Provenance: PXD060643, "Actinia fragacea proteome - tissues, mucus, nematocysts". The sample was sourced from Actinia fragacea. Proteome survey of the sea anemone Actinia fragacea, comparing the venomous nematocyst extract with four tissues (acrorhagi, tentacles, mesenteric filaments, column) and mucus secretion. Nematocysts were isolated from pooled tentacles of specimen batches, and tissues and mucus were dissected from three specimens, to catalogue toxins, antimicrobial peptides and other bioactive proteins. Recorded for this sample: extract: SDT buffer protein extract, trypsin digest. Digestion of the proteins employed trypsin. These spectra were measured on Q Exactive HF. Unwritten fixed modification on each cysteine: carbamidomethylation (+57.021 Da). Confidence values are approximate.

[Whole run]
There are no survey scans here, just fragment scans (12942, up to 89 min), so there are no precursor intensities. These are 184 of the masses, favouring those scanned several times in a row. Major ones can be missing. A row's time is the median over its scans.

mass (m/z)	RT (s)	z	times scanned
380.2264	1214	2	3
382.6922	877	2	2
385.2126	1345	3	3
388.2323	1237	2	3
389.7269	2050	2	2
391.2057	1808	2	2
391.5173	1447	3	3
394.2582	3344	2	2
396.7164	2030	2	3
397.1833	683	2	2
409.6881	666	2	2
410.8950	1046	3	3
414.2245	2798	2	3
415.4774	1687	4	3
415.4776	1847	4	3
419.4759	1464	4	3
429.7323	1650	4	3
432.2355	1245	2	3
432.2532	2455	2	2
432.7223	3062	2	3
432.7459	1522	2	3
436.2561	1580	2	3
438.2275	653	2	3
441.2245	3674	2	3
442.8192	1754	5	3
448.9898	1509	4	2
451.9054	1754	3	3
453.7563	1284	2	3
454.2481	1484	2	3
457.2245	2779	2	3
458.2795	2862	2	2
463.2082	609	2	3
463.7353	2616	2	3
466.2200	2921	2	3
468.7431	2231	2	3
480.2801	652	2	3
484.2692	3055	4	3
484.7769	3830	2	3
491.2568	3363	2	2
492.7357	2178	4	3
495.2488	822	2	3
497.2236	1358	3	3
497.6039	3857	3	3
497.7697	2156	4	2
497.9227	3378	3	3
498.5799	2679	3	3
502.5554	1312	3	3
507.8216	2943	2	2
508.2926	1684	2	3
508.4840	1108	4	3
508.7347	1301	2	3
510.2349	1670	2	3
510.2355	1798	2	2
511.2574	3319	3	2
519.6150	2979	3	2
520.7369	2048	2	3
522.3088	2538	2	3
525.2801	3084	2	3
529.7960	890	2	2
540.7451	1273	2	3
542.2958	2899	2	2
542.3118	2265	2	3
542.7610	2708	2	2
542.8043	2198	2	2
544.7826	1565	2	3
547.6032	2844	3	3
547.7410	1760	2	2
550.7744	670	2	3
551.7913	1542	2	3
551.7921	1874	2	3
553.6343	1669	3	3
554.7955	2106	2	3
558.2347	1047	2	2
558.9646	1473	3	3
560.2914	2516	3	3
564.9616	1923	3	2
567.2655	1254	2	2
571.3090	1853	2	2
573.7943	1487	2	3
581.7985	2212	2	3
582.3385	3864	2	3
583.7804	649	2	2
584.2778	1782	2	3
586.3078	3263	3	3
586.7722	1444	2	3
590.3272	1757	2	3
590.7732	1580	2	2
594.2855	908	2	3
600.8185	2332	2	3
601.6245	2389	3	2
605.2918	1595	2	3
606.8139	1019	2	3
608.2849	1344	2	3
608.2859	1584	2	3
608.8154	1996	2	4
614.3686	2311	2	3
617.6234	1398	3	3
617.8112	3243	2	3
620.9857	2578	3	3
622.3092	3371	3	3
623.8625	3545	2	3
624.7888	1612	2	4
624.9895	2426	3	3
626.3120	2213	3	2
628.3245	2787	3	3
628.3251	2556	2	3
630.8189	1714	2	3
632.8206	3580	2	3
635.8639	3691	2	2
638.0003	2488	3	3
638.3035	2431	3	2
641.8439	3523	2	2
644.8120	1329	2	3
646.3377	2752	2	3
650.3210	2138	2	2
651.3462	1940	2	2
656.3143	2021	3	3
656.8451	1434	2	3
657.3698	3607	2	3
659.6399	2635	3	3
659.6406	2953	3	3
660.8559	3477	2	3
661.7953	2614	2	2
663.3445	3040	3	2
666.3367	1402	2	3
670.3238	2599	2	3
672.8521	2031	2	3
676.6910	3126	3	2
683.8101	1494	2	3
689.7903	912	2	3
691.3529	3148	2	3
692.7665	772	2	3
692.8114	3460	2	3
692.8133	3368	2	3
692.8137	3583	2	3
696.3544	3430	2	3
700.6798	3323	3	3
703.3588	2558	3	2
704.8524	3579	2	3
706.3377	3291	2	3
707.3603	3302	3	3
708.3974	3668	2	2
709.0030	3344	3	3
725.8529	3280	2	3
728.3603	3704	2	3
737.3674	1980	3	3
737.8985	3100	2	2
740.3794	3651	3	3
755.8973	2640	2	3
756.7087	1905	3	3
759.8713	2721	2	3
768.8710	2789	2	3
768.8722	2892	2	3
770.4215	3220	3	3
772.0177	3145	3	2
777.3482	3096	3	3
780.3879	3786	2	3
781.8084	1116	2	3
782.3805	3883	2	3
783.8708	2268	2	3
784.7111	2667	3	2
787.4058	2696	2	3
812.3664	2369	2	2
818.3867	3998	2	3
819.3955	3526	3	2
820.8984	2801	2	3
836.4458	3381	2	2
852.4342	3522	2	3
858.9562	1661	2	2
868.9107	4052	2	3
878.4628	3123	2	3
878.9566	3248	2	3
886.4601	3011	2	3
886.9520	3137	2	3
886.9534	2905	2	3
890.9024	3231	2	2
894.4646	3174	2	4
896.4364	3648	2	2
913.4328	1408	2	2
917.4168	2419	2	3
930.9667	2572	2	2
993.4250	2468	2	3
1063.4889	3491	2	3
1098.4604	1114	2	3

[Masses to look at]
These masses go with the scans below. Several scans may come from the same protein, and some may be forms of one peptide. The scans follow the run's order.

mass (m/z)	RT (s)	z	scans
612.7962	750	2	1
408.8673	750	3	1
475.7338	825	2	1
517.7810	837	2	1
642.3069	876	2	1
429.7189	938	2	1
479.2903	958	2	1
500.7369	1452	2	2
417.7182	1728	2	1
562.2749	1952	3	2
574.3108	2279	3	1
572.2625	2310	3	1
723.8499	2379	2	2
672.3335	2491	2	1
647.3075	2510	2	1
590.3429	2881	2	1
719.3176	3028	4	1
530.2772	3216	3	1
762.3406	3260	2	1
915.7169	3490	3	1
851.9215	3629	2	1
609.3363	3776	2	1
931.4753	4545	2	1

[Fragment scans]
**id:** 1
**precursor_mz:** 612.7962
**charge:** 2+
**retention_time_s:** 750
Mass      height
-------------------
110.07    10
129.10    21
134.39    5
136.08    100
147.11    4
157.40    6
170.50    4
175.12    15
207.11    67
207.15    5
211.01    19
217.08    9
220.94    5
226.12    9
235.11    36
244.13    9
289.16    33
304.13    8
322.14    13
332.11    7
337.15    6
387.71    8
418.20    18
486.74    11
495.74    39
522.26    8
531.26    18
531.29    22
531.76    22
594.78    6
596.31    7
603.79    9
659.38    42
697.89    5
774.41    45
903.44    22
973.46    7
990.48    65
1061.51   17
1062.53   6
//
Labelled peaks: 175.12 [y1 +R], 289.16 [y2 +N], 418.20 [y3 +E], 531.29 [y4 +L], 659.38 [y5 +K], 774.41 [y6 +D], 387.71 [y6++], 903.44 [y7 +E], 990.48 [y8 +S], 495.74 [y8++], 1061.51 [y9 +A], 531.26 [y9++], 235.11 [b2 +YA], 322.14 [b3 +S], 973.46 [y8-NH3], 486.74 [y8-H2O++], 522.26 [y9-H2O++], 304.13 [b3-H2O], 207.11 [a2], 603.79 [precursor-H2O++], 217.08 [internal SE], 244.13 [internal DK], 332.11 [internal SED], 136.08 [immonium Y], 531.76 [y9++ 13C]
Sequence: YASEDKLENR - confident, 99%
Source protein: Betaine--homocysteine S-methyltransferase 1-like (LOC116294619, A0A6P8HSE7, Actinia tenebrosa)

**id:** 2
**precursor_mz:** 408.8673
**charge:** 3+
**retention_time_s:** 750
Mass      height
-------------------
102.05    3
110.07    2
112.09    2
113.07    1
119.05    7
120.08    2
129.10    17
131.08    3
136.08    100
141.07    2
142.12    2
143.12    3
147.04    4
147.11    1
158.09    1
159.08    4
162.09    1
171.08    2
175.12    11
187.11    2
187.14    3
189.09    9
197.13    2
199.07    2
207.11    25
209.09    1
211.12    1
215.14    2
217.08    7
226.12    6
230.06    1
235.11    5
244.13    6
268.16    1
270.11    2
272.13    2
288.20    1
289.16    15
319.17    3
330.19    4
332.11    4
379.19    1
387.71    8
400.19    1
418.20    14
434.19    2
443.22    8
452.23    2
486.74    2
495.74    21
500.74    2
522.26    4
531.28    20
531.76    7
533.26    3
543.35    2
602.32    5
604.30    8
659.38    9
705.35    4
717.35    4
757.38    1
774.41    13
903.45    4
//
Same neutral mass as scan 1, in a different charge state and at about the same time. Shared peaks include scan 1's y2, y3, y4, y5, y6, y6++, y7 and y8++.
Labelled peaks: 175.12 [y1 +R], 289.16 [y2 +N], 418.20 [y3 +E], 531.28 [y4 +L], 659.38 [y5 +K], 330.19 [y5++], 774.41 [y6 +D], 387.71 [y6++], 903.45 [y7 +E], 452.23 [y7++], 495.74 [y8++ +S], 235.11 [b2 +YA], 158.09 [y1-NH3], 272.13 [y2-NH3], 400.19 [y3-H2O], 757.38 [y6-NH3], 379.19 [y6-NH3++], 443.22 [y7-H2O++], 486.74 [y8-H2O++], 522.26 [y9-H2O++], 207.11 [a2], 131.08 [internal AS-CO], 141.07 [internal AS-H2O], 159.08 [internal AS], 189.09 [internal SE-CO], 199.07 [internal SE-H2O], 217.08 [internal SE], 244.13 [internal DK], 332.11 [internal SED], 102.05 [immonium E], 112.09 [immonium R-NH3], 136.08 [immonium Y]
Sequence: YASEDKLENR - confident, 99%
Source protein: Betaine--homocysteine S-methyltransferase 1-like (LOC116294619, A0A6P8HSE7, Actinia tenebrosa)

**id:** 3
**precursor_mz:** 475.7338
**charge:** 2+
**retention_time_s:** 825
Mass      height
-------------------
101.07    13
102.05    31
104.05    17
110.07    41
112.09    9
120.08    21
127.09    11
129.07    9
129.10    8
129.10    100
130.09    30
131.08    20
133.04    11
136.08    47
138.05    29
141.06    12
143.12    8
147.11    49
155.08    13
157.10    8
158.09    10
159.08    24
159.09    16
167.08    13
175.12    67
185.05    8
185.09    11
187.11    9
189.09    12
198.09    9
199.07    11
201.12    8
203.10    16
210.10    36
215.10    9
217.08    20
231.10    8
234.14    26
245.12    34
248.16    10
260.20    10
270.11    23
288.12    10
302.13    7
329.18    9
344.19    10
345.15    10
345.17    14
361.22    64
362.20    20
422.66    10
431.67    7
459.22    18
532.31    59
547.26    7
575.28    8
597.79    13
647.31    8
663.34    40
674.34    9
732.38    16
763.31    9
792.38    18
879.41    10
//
Labelled peaks: 147.11 [y1 +K], 234.14 [y2 +S], 362.20 [y3 +Q], 532.31 [y5 +GI], 663.34 [y6 +M], 792.38 [y7 +E], 879.41 [y8 +S], 159.08 [b2 +AS], 288.12 [b3 +E], 129.10 [y1-H2O], 130.09 [y1-NH3], 344.19 [y3-H2O], 345.17 [y3-NH3], 141.06 [b2-H2O], 270.11 [b3-H2O], 131.08 [a2], 329.18 [internal IQS], 101.07 [immonium Q], 102.05 [immonium E], 104.05 [immonium M]
Sequence: ASEMGIQSK - confident, 99%
Source protein: Microtubule-associated protein Jupiter (LOC116295621, A0A6P8HVG6, Actinia tenebrosa)

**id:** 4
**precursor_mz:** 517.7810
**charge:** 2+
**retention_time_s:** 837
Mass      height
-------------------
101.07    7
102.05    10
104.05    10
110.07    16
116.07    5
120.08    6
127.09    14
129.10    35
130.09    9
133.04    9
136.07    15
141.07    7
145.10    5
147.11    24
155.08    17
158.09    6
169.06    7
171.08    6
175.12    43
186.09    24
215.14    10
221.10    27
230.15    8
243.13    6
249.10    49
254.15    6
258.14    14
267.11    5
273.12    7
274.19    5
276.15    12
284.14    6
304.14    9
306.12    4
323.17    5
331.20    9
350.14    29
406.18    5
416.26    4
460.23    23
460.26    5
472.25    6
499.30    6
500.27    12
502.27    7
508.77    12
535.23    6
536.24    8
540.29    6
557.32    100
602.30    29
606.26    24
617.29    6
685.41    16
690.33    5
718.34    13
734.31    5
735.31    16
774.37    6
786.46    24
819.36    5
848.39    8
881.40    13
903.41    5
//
Labelled peaks: 175.12 [y1 +R], 274.19 [y2 +V], 460.26 [y3 +W], 557.32 [y4 +P], 685.41 [y5 +K], 786.46 [y6 +T], 249.10 [b2 +[Gln->pyro-Glu]-QH], 350.14 [b3 +T], 158.09 [y1-NH3], 540.29 [y4-NH3], 460.23 [b4-H2O], 221.10 [a2], 508.77 [precursor-H2O++], 230.15 [internal TK], 284.14 [internal PW], 101.07 [immonium Q], 110.07 [immonium H]
Sequence: [Gln->pyro-Glu]-QHTKPWVR - confident, 99%
Source protein: Betaine--homocysteine S-methyltransferase 1-like (LOC116294619, A0A6P8HSE7, Actinia tenebrosa)

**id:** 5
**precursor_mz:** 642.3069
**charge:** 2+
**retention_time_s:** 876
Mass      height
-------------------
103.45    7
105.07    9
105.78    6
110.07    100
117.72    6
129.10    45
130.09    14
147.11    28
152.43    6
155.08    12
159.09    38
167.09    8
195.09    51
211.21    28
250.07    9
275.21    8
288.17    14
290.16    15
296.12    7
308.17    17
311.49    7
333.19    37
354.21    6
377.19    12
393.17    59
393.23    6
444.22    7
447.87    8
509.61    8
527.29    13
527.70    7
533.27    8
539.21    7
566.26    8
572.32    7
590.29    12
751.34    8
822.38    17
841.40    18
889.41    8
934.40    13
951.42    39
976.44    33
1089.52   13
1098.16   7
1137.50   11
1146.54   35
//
Labelled peaks: 147.11 [y1 +K], 333.19 [y2 +W], 533.27 [y4 +AE], 590.29 [y5 +G], 889.41 [y8 +GNQ], 976.44 [y9 +S], 1089.52 [y10 +I], 1146.54 [y11 +G], 195.09 [b2 +HG], 308.17 [b3 +I], 566.26 [b6 +SGN], 751.34 [b8 +QG], 822.38 [b9 +A], 951.42 [b10 +E], 1137.50 [b11 +W], 129.10 [y1-H2O], 130.09 [y1-NH3], 444.22 [y3-H2O], 290.16 [b3-H2O], 377.19 [b4-H2O], 934.40 [b10-NH3], 167.09 [a2], 110.07 [immonium H], 159.09 [immonium W]
Sequence: HGISGNQGAEWK - probable, 90%
Source protein: Metalloendopeptidase (LOC116294079, A0A6P8HM97, Actinia tenebrosa)

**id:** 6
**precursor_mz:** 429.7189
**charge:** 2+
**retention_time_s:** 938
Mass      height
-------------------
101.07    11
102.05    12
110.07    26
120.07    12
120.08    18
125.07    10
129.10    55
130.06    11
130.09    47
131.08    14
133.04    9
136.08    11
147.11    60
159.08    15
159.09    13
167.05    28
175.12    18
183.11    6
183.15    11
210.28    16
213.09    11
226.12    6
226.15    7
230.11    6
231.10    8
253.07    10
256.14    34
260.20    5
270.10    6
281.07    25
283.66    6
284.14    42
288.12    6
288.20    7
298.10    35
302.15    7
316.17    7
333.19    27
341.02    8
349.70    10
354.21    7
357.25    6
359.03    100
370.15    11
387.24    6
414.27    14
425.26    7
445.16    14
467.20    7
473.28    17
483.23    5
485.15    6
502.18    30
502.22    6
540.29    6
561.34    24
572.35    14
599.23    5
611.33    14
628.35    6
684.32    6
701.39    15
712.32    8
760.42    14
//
Labelled peaks: 147.11 [y1 +K], 260.20 [y2 +I], 357.25 [y3 +P], 414.27 [y4 +G], 561.34 [y5 +F], 349.70 [y6++ +H], 298.10 [b2 +CH], 445.16 [b3 +F], 502.18 [b4 +G], 599.23 [b5 +P], 712.32 [b6 +I], 129.10 [y1-H2O], 130.09 [y1-NH3], 133.04 [a1], 270.10 [a2], 684.32 [a6], 302.15 [internal FGP], 110.07 [immonium H], 120.08 [immonium F]
Sequence: CHFGPIK - confident, 99%
Source protein: Betaine--homocysteine S-methyltransferase 1-like (LOC116294619, A0A6P8HSE7, Actinia tenebrosa)

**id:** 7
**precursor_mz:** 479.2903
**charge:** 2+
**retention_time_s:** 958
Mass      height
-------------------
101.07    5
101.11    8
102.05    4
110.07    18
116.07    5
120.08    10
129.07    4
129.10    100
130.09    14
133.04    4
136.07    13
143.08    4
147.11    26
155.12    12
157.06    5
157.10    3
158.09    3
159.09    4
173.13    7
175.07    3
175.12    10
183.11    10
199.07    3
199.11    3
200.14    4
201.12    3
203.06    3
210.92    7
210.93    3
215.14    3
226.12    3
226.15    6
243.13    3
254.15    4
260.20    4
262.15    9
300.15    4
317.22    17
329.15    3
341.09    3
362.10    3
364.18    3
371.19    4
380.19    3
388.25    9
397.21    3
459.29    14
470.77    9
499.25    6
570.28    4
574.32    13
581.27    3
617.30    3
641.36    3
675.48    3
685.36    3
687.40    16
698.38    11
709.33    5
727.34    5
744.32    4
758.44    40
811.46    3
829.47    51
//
Labelled peaks: 147.11 [y1 +K], 260.20 [y2 +L], 317.22 [y3 +G], 388.25 [y4 +A], 459.29 [y5 +A], 574.32 [y6 +D], 687.40 [y7 +L], 758.44 [y8 +A], 829.47 [y9 +A], 200.14 [b2 +KA], 641.36 [b7], 698.38 [b8 +G], 811.46 [b9 +L], 129.10 [y1-H2O], 130.09 [y1-NH3], 183.11 [b2-NH3], 254.15 [b3-NH3], 101.11 [a1], 470.77 [precursor-NH3++], 101.07 [internal AG-CO], 129.07 [internal AG], 143.08 [internal AA], 300.15 [internal ALD], 371.19 [internal AALD]
Sequence: KAALDAAGLK - confident, 99%
Source protein: Betaine--homocysteine S-methyltransferase 1-like (LOC116294619, A0A6P8HSE7, Actinia tenebrosa)

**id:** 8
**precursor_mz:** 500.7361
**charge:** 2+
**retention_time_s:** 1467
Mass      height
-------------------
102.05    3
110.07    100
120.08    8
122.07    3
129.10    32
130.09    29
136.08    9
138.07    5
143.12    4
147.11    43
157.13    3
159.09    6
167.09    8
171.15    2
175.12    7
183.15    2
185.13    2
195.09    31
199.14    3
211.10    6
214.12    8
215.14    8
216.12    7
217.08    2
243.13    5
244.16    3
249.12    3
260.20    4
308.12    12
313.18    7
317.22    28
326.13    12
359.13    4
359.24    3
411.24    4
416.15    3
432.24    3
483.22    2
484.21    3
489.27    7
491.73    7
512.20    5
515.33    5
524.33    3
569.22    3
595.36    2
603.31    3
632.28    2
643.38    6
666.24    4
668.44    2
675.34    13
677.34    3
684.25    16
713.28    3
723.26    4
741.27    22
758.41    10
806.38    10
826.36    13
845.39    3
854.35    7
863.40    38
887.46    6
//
Labelled peaks: 147.11 [y1 +K], 260.20 [y2 +L], 317.22 [y3 +G], 432.24 [y4 +D], 489.27 [y5 +G], 675.34 [y6 +W], 806.38 [y7 +M], 863.40 [y8 +G], 195.09 [b2 +HG], 326.13 [b3 +M], 512.20 [b4 +W], 569.22 [b5 +G], 684.25 [b6 +D], 741.27 [b7 +G], 854.35 [b8 +L], 129.10 [y1-H2O], 130.09 [y1-NH3], 845.39 [y8-H2O], 308.12 [b3-H2O], 666.24 [b6-H2O], 723.26 [b7-H2O], 167.09 [a2], 484.21 [a4], 713.28 [a7], 826.36 [a8], 491.73 [precursor-H2O++], 359.13 [internal WGD], 416.15 [internal WGDG], 110.07 [immonium H], 159.09 [immonium W]
Sequence: HGMWGDGLK - confident, 99%
Source protein: Betaine--homocysteine S-methyltransferase 1-like (LOC116294619, A0A6P8HSE7, Actinia tenebrosa)

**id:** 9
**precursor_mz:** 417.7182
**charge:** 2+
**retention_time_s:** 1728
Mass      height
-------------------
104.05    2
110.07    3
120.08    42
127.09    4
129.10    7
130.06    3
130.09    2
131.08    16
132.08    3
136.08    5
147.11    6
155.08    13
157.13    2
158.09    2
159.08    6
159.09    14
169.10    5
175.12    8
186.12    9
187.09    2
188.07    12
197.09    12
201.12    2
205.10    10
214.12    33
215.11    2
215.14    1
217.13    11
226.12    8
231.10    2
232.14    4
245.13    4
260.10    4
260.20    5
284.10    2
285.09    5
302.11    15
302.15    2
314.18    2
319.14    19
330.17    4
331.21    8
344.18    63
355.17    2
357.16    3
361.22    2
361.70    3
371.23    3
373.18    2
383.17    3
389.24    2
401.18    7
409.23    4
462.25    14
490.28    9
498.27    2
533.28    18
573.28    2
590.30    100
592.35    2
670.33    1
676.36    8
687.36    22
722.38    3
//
Labelled peaks: 175.12 [y1 +R], 232.14 [y2 +G], 331.21 [y3 +V], 462.25 [y4 +M], 533.28 [y5 +A], 590.30 [y6 +G], 687.36 [y7 +P], 344.18 [y7++], 245.13 [b2 +FP], 302.15 [b3 +G], 373.18 [b4 +A], 158.09 [y1-NH3], 215.11 [y2-NH3], 314.18 [y3-NH3], 573.28 [y6-NH3], 670.33 [y7-NH3], 355.17 [b4-H2O], 217.13 [a2], 127.09 [internal PG-CO], 155.08 [internal PG], 226.12 [internal PGA], 260.10 [internal GAM], 357.16 [internal PGAM], 104.05 [immonium M], 120.08 [immonium F]
Sequence: FPGAMVGR - confident, 99%
Source protein: phosphoenolpyruvate carboxykinase (GTP) (LOC116303070, A0A6P8IMW7, Actinia tenebrosa)

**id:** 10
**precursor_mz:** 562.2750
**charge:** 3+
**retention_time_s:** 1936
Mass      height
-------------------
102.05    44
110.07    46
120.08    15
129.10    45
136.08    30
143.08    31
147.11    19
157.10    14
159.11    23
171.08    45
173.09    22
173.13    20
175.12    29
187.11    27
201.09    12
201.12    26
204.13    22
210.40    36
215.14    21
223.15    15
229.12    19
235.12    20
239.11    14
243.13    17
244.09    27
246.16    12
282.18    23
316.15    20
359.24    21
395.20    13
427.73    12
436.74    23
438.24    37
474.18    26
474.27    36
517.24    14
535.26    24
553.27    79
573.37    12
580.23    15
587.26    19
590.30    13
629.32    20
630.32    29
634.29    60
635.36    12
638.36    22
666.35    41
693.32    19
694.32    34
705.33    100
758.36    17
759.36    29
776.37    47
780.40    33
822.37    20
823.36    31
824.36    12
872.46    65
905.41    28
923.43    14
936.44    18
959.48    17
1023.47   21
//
Labelled peaks: 175.12 [y1 +R], 246.16 [y2 +A], 359.24 [y3 +I], 474.27 [y4 +D], 634.29 [y5 +C], 705.33 [y6 +A], 776.37 [y7 +A], 905.41 [y8 +E], 239.11 [b2 +TH], 395.20 [b4 +GV], 553.27 [b6 +SA], 666.35 [b7 +I], 780.40 [b8 +N], 758.36 [y7-H2O], 535.26 [b6-H2O], 638.36 [a7], 102.05 [immonium E], 110.07 [immonium H]
Sequence: THGVSAINEAACDIAR - confident, 99%
Source protein: Betaine--homocysteine S-methyltransferase 1-like (LOC116294619, A0A6P8HSE7, Actinia tenebrosa)

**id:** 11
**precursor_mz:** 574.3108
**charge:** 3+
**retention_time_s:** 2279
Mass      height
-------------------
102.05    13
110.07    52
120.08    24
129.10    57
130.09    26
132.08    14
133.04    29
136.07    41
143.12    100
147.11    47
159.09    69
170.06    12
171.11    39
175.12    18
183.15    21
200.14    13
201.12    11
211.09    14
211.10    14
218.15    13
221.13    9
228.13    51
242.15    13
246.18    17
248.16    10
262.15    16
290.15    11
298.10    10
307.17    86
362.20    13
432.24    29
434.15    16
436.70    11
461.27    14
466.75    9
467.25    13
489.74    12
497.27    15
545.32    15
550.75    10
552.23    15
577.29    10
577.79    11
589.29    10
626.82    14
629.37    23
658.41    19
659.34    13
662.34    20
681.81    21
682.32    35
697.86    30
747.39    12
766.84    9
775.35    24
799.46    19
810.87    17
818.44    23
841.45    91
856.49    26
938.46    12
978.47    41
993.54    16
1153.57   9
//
Labelled peaks: 147.11 [y1 +K], 248.16 [y2 +T], 362.20 [y3 +N], 461.27 [y4 +V], 799.46 [y8], 856.49 [y9 +G], 993.54 [y10 +H], 497.27 [y10++], 1153.57 [y11 +C], 577.29 [y11++], 626.82 [y12++ +V], 662.34 [y13++ +A], 697.86 [y14++ +A], 747.39 [y15++ +V], 228.13 [b3 +GGI], 129.10 [y1-H2O], 130.09 [y1-NH3], 200.14 [a3], 242.15 [internal VAA], 110.07 [immonium H], 133.04 [immonium C(cam)], 577.79 [y11++ 13C]
Sequence: GGIVAAVCHGPAGIVNTK - confident, 99%
Source protein: Glyoxalase 3-like (LOC116288450, A0A6P8HEU5, Actinia tenebrosa)

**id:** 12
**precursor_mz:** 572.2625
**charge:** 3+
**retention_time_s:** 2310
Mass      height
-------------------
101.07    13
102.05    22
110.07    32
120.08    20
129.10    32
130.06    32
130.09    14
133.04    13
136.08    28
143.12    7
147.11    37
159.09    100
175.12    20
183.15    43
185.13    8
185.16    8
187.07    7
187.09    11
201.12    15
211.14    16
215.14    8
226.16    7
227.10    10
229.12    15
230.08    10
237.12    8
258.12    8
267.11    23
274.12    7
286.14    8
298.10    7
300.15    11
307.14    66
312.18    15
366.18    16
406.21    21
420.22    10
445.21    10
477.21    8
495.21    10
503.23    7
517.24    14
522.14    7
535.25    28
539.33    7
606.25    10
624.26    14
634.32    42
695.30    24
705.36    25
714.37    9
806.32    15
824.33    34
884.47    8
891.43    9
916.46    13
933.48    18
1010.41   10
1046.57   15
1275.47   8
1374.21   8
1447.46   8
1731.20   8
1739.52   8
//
Labelled peaks: 147.11 [y1 +K], 307.14 [y2 +C], 406.21 [y3 +V], 535.25 [y4 +E], 634.32 [y5 +V], 705.36 [y6 +A], 891.43 [y7 +W], 267.11 [b2 +EH], 366.18 [b3 +V], 495.21 [b4 +E], 624.26 [b5 +E], 695.30 [b6 +A], 824.33 [b7 +E], 1010.41 [b8 +W], 129.10 [y1-H2O], 130.09 [y1-NH3], 517.24 [y4-H2O], 477.21 [b4-H2O], 606.25 [b5-H2O], 806.32 [b7-H2O], 102.05 [a1], 201.12 [internal VE-CO], 229.12 [internal VE], 258.12 [internal WA], 300.15 [internal AVE], 110.07 [immonium H], 133.04 [immonium C(cam)], 159.09 [immonium W]
Sequence: EHVEEAEWAVEVCK - confident, 99%
Source protein: Betaine--homocysteine S-methyltransferase 1-like (LOC116294619, A0A6P8HSE7, Actinia tenebrosa)

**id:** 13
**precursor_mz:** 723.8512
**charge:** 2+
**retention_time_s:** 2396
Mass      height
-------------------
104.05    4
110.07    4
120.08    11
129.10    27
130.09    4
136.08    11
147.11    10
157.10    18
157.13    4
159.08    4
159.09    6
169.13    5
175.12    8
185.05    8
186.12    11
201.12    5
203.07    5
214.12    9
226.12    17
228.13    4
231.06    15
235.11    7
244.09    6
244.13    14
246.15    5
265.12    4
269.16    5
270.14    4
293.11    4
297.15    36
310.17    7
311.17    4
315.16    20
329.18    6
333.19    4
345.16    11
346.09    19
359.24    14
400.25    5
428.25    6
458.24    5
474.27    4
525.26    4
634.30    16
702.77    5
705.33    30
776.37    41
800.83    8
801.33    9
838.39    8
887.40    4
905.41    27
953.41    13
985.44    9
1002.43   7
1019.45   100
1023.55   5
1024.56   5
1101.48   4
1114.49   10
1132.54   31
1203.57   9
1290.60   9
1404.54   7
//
Relative to scan 10, this peptide measures about 238.12 Da lighter. Shared peaks include that scan's y1, y2, y3, y4, y5, y6, y7 and y8. Moved by the same mass: scan 10's b7 to 428.25 (b5 here).
Labelled peaks: 175.12 [y1 +R], 246.15 [y2 +A], 359.24 [y3 +I], 474.27 [y4 +D], 634.30 [y5 +C], 705.33 [y6 +A], 776.37 [y7 +A], 905.41 [y8 +E], 1019.45 [y9 +N], 1132.54 [y10 +I], 1203.57 [y11 +A], 1290.60 [y12 +S], 157.10 [b2 +GV], 244.13 [b3 +S], 315.16 [b4 +A], 428.25 [b5 +I], 887.40 [y8-H2O], 1002.43 [y9-NH3], 226.12 [b3-H2O], 297.15 [b4-H2O], 525.26 [b6-NH3], 129.10 [a2], 400.25 [a5], 159.08 [internal SA], 228.13 [internal IN], 244.09 [internal NE]
Sequence: GVSAINEAACDIAR - confident, 99%
Source protein: Betaine--homocysteine S-methyltransferase 1-like (LOC116294619, A0A6P8HSE7, Actinia tenebrosa)

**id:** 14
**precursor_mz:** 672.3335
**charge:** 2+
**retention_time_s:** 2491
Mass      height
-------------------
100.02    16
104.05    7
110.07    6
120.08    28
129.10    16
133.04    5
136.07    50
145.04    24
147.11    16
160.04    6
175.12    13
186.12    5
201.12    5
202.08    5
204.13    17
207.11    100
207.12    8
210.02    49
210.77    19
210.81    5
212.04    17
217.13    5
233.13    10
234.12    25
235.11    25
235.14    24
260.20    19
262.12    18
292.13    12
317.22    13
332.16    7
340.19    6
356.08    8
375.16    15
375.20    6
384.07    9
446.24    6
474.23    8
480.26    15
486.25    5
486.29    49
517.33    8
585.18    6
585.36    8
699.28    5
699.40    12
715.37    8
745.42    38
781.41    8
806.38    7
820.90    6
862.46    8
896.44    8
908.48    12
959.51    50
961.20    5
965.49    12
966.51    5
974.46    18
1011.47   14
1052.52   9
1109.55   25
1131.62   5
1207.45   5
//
Labelled peaks: 147.11 [y1 +K], 204.13 [y2 +G], 317.22 [y3 +L], 517.33 [y5 +SL], 745.42 [y8 +GGN], 908.48 [y9 +Y], 965.49 [y10 +G], 1052.52 [y11 +S], 1109.55 [y12 +G], 235.11 [b2 +SF], 292.13 [b3 +G], 129.10 [y1-H2O], 186.12 [y2-H2O], 207.11 [a2], 202.08 [internal GSG], 120.08 [immonium F], 136.07 [immonium Y]
Sequence: SFGSGYGGNSLLGK - confident, 99%
Source protein: phosphoenolpyruvate carboxykinase (GTP) (LOC116303070, A0A6P8IMW7, Actinia tenebrosa)

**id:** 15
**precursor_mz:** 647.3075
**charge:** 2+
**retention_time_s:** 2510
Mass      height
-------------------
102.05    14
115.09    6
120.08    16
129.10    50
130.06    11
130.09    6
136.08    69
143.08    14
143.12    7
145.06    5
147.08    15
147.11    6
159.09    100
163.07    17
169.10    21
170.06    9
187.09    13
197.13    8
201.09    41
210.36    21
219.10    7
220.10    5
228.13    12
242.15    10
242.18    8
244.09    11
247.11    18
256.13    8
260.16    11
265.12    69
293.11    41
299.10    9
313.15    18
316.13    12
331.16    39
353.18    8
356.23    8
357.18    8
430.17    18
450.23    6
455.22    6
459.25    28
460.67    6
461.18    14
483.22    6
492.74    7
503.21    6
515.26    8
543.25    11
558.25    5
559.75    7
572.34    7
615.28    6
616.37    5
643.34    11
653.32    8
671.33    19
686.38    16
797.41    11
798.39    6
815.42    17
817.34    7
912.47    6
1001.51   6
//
Labelled peaks: 163.07 [y2 +SG], 331.16 [y4 +PA], 459.25 [y5 +K], 572.34 [y6 +L], 686.38 [y7 +N], 815.42 [y8 +E], 1001.51 [y9 +W], 293.11 [b2 +EY], 145.06 [y2-H2O], 313.15 [y4-H2O], 797.41 [y8-H2O], 492.74 [y9-NH3++], 461.18 [b3-H2O], 817.34 [b6-H2O], 102.05 [a1], 265.12 [a2], 169.10 [internal PA], 228.13 [internal NL], 242.18 [internal LK], 244.09 [internal EN], 256.13 [internal PAS], 316.13 [internal WE], 356.23 [internal NLK], 357.18 [internal ENL], 430.17 [internal WEN], 543.25 [internal WENL], 136.08 [immonium Y], 159.09 [immonium W]
Sequence: EYWENLKPASG - confident, 99%
Source protein: Betaine--homocysteine S-methyltransferase 1-like (LOC116294619, A0A6P8HSE7, Actinia tenebrosa)

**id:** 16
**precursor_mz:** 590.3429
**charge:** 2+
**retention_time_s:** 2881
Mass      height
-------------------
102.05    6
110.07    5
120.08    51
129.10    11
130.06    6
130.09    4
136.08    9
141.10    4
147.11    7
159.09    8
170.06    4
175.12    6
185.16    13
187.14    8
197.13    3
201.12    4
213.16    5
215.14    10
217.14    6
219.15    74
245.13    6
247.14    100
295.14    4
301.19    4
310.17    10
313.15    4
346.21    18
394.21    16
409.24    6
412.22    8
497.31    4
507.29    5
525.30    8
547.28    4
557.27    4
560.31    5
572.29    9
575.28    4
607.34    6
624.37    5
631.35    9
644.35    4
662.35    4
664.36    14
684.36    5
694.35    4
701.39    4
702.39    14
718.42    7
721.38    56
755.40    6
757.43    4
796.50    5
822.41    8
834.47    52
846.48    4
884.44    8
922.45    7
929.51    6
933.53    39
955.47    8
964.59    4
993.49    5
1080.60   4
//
Labelled peaks: 147.11 [y1 +K], 310.17 [y2 +Y], 409.24 [y3 +V], 607.34 [y5 +PT], 664.36 [y6 +G], 721.38 [y7 +G], 834.47 [y8 +I], 933.53 [y9 +V], 1080.60 [y10 +F], 247.14 [b2 +VF], 346.21 [b3 +V], 129.10 [y1-H2O], 130.09 [y1-NH3], 219.15 [a2], 185.16 [internal VI-CO], 201.12 [internal TV], 213.16 [internal VI], 313.15 [internal GGPT], 120.08 [immonium F], 136.08 [immonium Y]
Sequence: VFVIGGPTVYK - confident, 99%
Source protein: dihydrofolate reductase (LOC116293457, A0A6P8HK35, Actinia tenebrosa)

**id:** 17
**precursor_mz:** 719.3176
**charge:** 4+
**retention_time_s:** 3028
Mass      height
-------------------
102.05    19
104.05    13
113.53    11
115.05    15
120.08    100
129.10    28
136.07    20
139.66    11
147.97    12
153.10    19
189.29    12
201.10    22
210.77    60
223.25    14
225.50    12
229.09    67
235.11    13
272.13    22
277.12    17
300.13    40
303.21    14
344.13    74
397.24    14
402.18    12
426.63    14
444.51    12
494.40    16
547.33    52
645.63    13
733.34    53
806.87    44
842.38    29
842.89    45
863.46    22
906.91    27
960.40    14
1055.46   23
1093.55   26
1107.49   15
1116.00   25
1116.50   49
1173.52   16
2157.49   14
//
Labelled peaks: 303.21 [y2 +RK], 547.33 [y4 +PF], 1093.55 [y8], 733.34 [y11++ +EQD], 806.87 [y12++ +F], 842.38 [y13++ +A], 906.91 [y14++ +E], 1116.00 [y18++], 1173.52 [y19++ +D], 115.05 [b2 +GG], 229.09 [b3 +N], 300.13 [b4 +A], 129.10 [y1-H2O], 1107.49 [y18-NH3++], 272.13 [a4], 235.11 [internal SF], 277.12 [internal FE], 344.13 [internal PMD], 102.05 [immonium E], 104.05 [immonium M], 120.08 [immonium F], 842.89 [y13++ 13C], 1116.50 [y18++ 13C]
Sequence: GGNAPMDPSSFEAFEQDEECKPFRK at M+1 - confident, 99%
Source protein: Glyoxalase 3-like (LOC116288450, A0A6P8HEU5, Actinia tenebrosa)

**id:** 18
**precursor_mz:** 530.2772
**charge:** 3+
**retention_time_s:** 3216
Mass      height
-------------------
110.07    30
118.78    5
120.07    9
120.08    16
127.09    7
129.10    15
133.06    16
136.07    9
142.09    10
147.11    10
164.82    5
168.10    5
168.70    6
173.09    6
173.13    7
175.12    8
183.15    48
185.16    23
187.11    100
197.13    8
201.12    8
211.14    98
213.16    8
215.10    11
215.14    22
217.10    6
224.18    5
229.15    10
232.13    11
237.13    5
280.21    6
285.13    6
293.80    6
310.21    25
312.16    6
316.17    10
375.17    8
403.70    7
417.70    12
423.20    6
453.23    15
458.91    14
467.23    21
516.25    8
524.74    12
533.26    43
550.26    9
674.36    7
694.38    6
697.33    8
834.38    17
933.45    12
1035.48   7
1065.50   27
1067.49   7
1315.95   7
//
Labelled peaks: -
Sequence: not identified

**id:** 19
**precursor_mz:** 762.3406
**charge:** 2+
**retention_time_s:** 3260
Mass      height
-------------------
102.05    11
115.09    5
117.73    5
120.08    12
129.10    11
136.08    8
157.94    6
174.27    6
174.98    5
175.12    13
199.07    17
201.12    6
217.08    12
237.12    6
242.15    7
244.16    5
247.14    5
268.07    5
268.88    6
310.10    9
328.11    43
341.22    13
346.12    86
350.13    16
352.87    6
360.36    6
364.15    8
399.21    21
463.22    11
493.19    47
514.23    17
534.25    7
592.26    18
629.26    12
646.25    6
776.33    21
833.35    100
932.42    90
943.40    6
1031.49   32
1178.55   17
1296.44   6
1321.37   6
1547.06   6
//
Labelled peaks: 175.12 [y1 +R], 399.21 [y3 +SH], 514.23 [y4 +D], 629.26 [y5 +D], 776.33 [y6 +F], 833.35 [y7 +G], 932.42 [y8 +V], 1031.49 [y9 +V], 1178.55 [y10 +F], 217.08 [b2 +[Acetyl]-SS], 346.12 [b3 +E], 493.19 [b4 +F], 592.26 [b5 +V], 199.07 [b2-H2O], 328.11 [b3-H2O], 102.05 [a1], 247.14 [internal FV], 364.15 [internal SEF], 463.22 [internal SEFV], 120.08 [immonium F]
Sequence: [Acetyl]-SSEFVVGFDDSHR - confident, 99%
Source protein: Microtubule-associated protein Jupiter (LOC116295621, A0A6P8HVG6, Actinia tenebrosa)

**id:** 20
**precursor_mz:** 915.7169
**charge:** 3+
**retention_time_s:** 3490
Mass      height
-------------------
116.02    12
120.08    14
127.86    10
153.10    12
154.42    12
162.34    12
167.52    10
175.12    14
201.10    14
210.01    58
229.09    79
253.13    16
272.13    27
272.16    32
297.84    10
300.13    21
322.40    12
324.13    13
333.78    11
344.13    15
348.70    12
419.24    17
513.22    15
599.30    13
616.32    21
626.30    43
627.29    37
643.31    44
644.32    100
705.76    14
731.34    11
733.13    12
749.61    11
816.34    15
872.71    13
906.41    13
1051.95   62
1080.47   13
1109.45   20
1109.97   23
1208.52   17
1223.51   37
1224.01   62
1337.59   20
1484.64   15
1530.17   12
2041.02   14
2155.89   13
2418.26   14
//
Labelled peaks: 175.12 [y1 +R], 419.24 [y3 +PF], 1080.47 [y8], 1208.52 [y9 +Q], 1337.59 [y10 +E], 1484.64 [y11 +F], 1051.95 [y17++], 1223.51 [y20++ +PMD], 229.09 [b3 +GGN], 300.13 [b4 +A], 272.13 [a4], 344.13 [internal PMD], 120.08 [immonium F], 1224.01 [y20++ 13C]
Sequence: GGNAPMDPSSFEAFEQDEECKPFR - probable, 90%
Source protein: Glyoxalase 3-like (LOC116288450, A0A6P8HEU5, Actinia tenebrosa)

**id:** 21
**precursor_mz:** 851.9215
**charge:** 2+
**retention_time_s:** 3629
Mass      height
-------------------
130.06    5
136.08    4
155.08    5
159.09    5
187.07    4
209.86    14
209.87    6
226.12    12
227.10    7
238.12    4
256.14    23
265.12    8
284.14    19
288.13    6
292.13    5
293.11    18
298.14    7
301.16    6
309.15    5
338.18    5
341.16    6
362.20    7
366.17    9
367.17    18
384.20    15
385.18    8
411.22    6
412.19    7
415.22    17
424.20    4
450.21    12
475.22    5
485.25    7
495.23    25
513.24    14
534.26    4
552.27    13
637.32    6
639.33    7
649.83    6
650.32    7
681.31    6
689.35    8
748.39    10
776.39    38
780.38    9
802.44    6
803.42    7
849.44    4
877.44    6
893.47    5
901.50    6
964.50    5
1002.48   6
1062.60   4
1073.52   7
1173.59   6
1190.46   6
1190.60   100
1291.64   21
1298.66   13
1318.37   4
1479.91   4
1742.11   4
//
Labelled peaks: 415.22 [y4], 552.27 [y5 +H], 681.31 [y6 +E], 780.38 [y7 +V], 893.47 [y8 +I], 964.50 [y9 +A], 1190.60 [y11 +PE], 1291.64 [y12 +T], 226.12 [b3 +AGP], 412.19 [b4 +W], 513.24 [b5 +T], 534.26 [y5-H2O], 637.32 [y12-H2O++], 495.23 [b5-H2O], 384.20 [a4], 485.25 [a5], 298.14 [internal PEA], 341.16 [internal GPW], 366.17 [internal VEH], 367.17 [internal PWT-H2O], 385.18 [internal PWT], 411.22 [internal PEAI], 639.33 [internal PEAIVE], 159.09 [immonium W]
Sequence: AGPWTPEAIVEHPEAV - probable, 90%
Source protein: Betaine--homocysteine S-methyltransferase 1-like (LOC116294619, A0A6P8HSE7, Actinia tenebrosa)

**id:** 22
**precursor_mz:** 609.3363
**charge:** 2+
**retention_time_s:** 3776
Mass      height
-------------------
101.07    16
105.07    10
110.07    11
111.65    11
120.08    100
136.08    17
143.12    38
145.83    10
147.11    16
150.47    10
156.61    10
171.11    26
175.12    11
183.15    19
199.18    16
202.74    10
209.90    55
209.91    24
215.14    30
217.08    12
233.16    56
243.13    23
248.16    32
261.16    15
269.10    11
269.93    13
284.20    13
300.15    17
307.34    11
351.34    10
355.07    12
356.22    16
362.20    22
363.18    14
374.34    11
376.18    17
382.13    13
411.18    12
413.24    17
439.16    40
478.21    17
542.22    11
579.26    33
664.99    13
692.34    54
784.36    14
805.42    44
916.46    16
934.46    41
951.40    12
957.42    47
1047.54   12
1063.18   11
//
Labelled peaks: 147.11 [y1 +K], 248.16 [y2 +T], 363.18 [y3 +D], 478.21 [y4 +D], 579.26 [y5 +T], 692.34 [y6 +I], 805.42 [y7 +L], 934.46 [y8 +E], 1047.54 [y9 +I], 171.11 [b2 +GL], 284.20 [b3 +I], 413.24 [b4 +E], 916.46 [y8-H2O], 143.12 [a2], 356.22 [internal LIE]
Sequence: GLIELITDDTK - confident, 99%
Source protein: 15-hydroxyprostaglandin dehydrogenase [NAD(+)] (LOC116289825, A0A6P8HAI3, Actinia tenebrosa)

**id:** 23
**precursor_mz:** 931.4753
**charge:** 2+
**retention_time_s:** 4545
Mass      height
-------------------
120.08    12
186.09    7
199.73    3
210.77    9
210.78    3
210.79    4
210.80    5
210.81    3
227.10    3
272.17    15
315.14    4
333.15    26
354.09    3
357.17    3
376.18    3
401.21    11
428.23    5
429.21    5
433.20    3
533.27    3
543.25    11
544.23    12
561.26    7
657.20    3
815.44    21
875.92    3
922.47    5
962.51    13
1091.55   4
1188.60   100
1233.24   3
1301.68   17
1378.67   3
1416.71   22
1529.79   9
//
Labelled peaks: 272.17 [y2 +PR], 401.21 [y3 +E], 815.44 [y7], 962.51 [y8 +F], 1091.55 [y9 +E], 1188.60 [y10 +P], 1301.68 [y11 +L], 1416.71 [y12 +D], 1529.79 [y13 +I], 186.09 [b2 +QG], 333.15 [b3 +F], 561.26 [b5 +ID], 315.14 [b3-H2O], 428.23 [b4-H2O], 429.21 [b4-NH3], 543.25 [b5-H2O], 544.23 [b5-NH3], 533.27 [a5], 922.47 [precursor-H2O++], 227.10 [internal PE], 376.18 [internal FID], 433.20 [internal GFID], 120.08 [immonium F]
Sequence: QGFIDLPEFPFGLEPR - confident, 99%
Source protein: Betaine--homocysteine S-methyltransferase 1-like (LOC116294619, A0A6P8HSE7, Actinia tenebrosa)

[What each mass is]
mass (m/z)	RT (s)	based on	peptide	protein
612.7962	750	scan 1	YASEDKLENR	Betaine--homocysteine S-methyltransferase 1-like (A0A6P8HSE7)
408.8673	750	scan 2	YASEDKLENR	Betaine--homocysteine S-methyltransferase 1-like (A0A6P8HSE7)
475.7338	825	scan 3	ASEMGIQSK	Microtubule-associated protein Jupiter (A0A6P8HVG6)
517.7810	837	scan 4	[Gln->pyro-Glu]-QHTKPWVR	Betaine--homocysteine S-methyltransferase 1-like (A0A6P8HSE7)
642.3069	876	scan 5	HGISGNQGAEWK	Metalloendopeptidase (A0A6P8HM97)
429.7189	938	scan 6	CHFGPIK	Betaine--homocysteine S-methyltransferase 1-like (A0A6P8HSE7)
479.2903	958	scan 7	KAALDAAGLK	Betaine--homocysteine S-methyltransferase 1-like (A0A6P8HSE7)
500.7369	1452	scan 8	HGMWGDGLK	Betaine--homocysteine S-methyltransferase 1-like (A0A6P8HSE7)
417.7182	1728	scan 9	FPGAMVGR	phosphoenolpyruvate carboxykinase (GTP) (A0A6P8IMW7)
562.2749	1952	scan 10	THGVSAINEAACDIAR	Betaine--homocysteine S-methyltransferase 1-like (A0A6P8HSE7)
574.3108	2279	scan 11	GGIVAAVCHGPAGIVNTK	Glyoxalase 3-like (A0A6P8HEU5)
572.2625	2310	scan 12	EHVEEAEWAVEVCK	Betaine--homocysteine S-methyltransferase 1-like (A0A6P8HSE7)
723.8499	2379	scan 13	GVSAINEAACDIAR	Betaine--homocysteine S-methyltransferase 1-like (A0A6P8HSE7)
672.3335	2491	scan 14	SFGSGYGGNSLLGK	phosphoenolpyruvate carboxykinase (GTP) (A0A6P8IMW7)
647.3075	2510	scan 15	EYWENLKPASG	Betaine--homocysteine S-methyltransferase 1-like (A0A6P8HSE7)
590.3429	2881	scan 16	VFVIGGPTVYK	dihydrofolate reductase (A0A6P8HK35)
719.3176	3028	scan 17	GGNAPMDPSSFEAFEQDEECKPFRK at M+1	Glyoxalase 3-like (A0A6P8HEU5)
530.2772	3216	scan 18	no label	-
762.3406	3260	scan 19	[Acetyl]-SSEFVVGFDDSHR	Microtubule-associated protein Jupiter (A0A6P8HVG6)
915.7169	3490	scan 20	GGNAPMDPSSFEAFEQDEECKPFR	Glyoxalase 3-like (A0A6P8HEU5)
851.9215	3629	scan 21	AGPWTPEAIVEHPEAV	Betaine--homocysteine S-methyltransferase 1-like (A0A6P8HSE7)
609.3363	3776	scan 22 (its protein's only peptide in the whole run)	GLIELITDDTK	15-hydroxyprostaglandin dehydrogenase [NAD(+)] (A0A6P8HAI3) (rests on one peptide)
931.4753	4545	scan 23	QGFIDLPEFPFGLEPR	Betaine--homocysteine S-methyltransferase 1-like (A0A6P8HSE7)

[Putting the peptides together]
- Scans 1, 2, 4, 6, 7, 8, 10, 12, 13, 15, 21 and 23: 11 peptides of Betaine--homocysteine S-methyltransferase 1-like (LOC116294619, A0A6P8HSE7, Actinia tenebrosa). These scans cover residues 35-50, 71-80, 87-102, 156-169, 211-217, 226-235, 253-268, 322-338 and 344-354 of its 404 residues.
- Scans 3 and 19: 2 peptides of Microtubule-associated protein Jupiter (LOC116295621, A0A6P8HVG6, Actinia tenebrosa). These scans cover residues 2-14 and 58-66 of its 134 residues.
- Scans 9 and 14: 2 peptides of phosphoenolpyruvate carboxykinase (GTP) (LOC116303070, A0A6P8IMW7, Actinia tenebrosa). These scans cover residues 152-159 and 253-266 of its 644 residues.
- Scans 11, 17 and 20: 3 peptides of Glyoxalase 3-like (LOC116288450, A0A6P8HEU5, Actinia tenebrosa). These scans cover residues 49-73 and 130-147 of its 230 residues.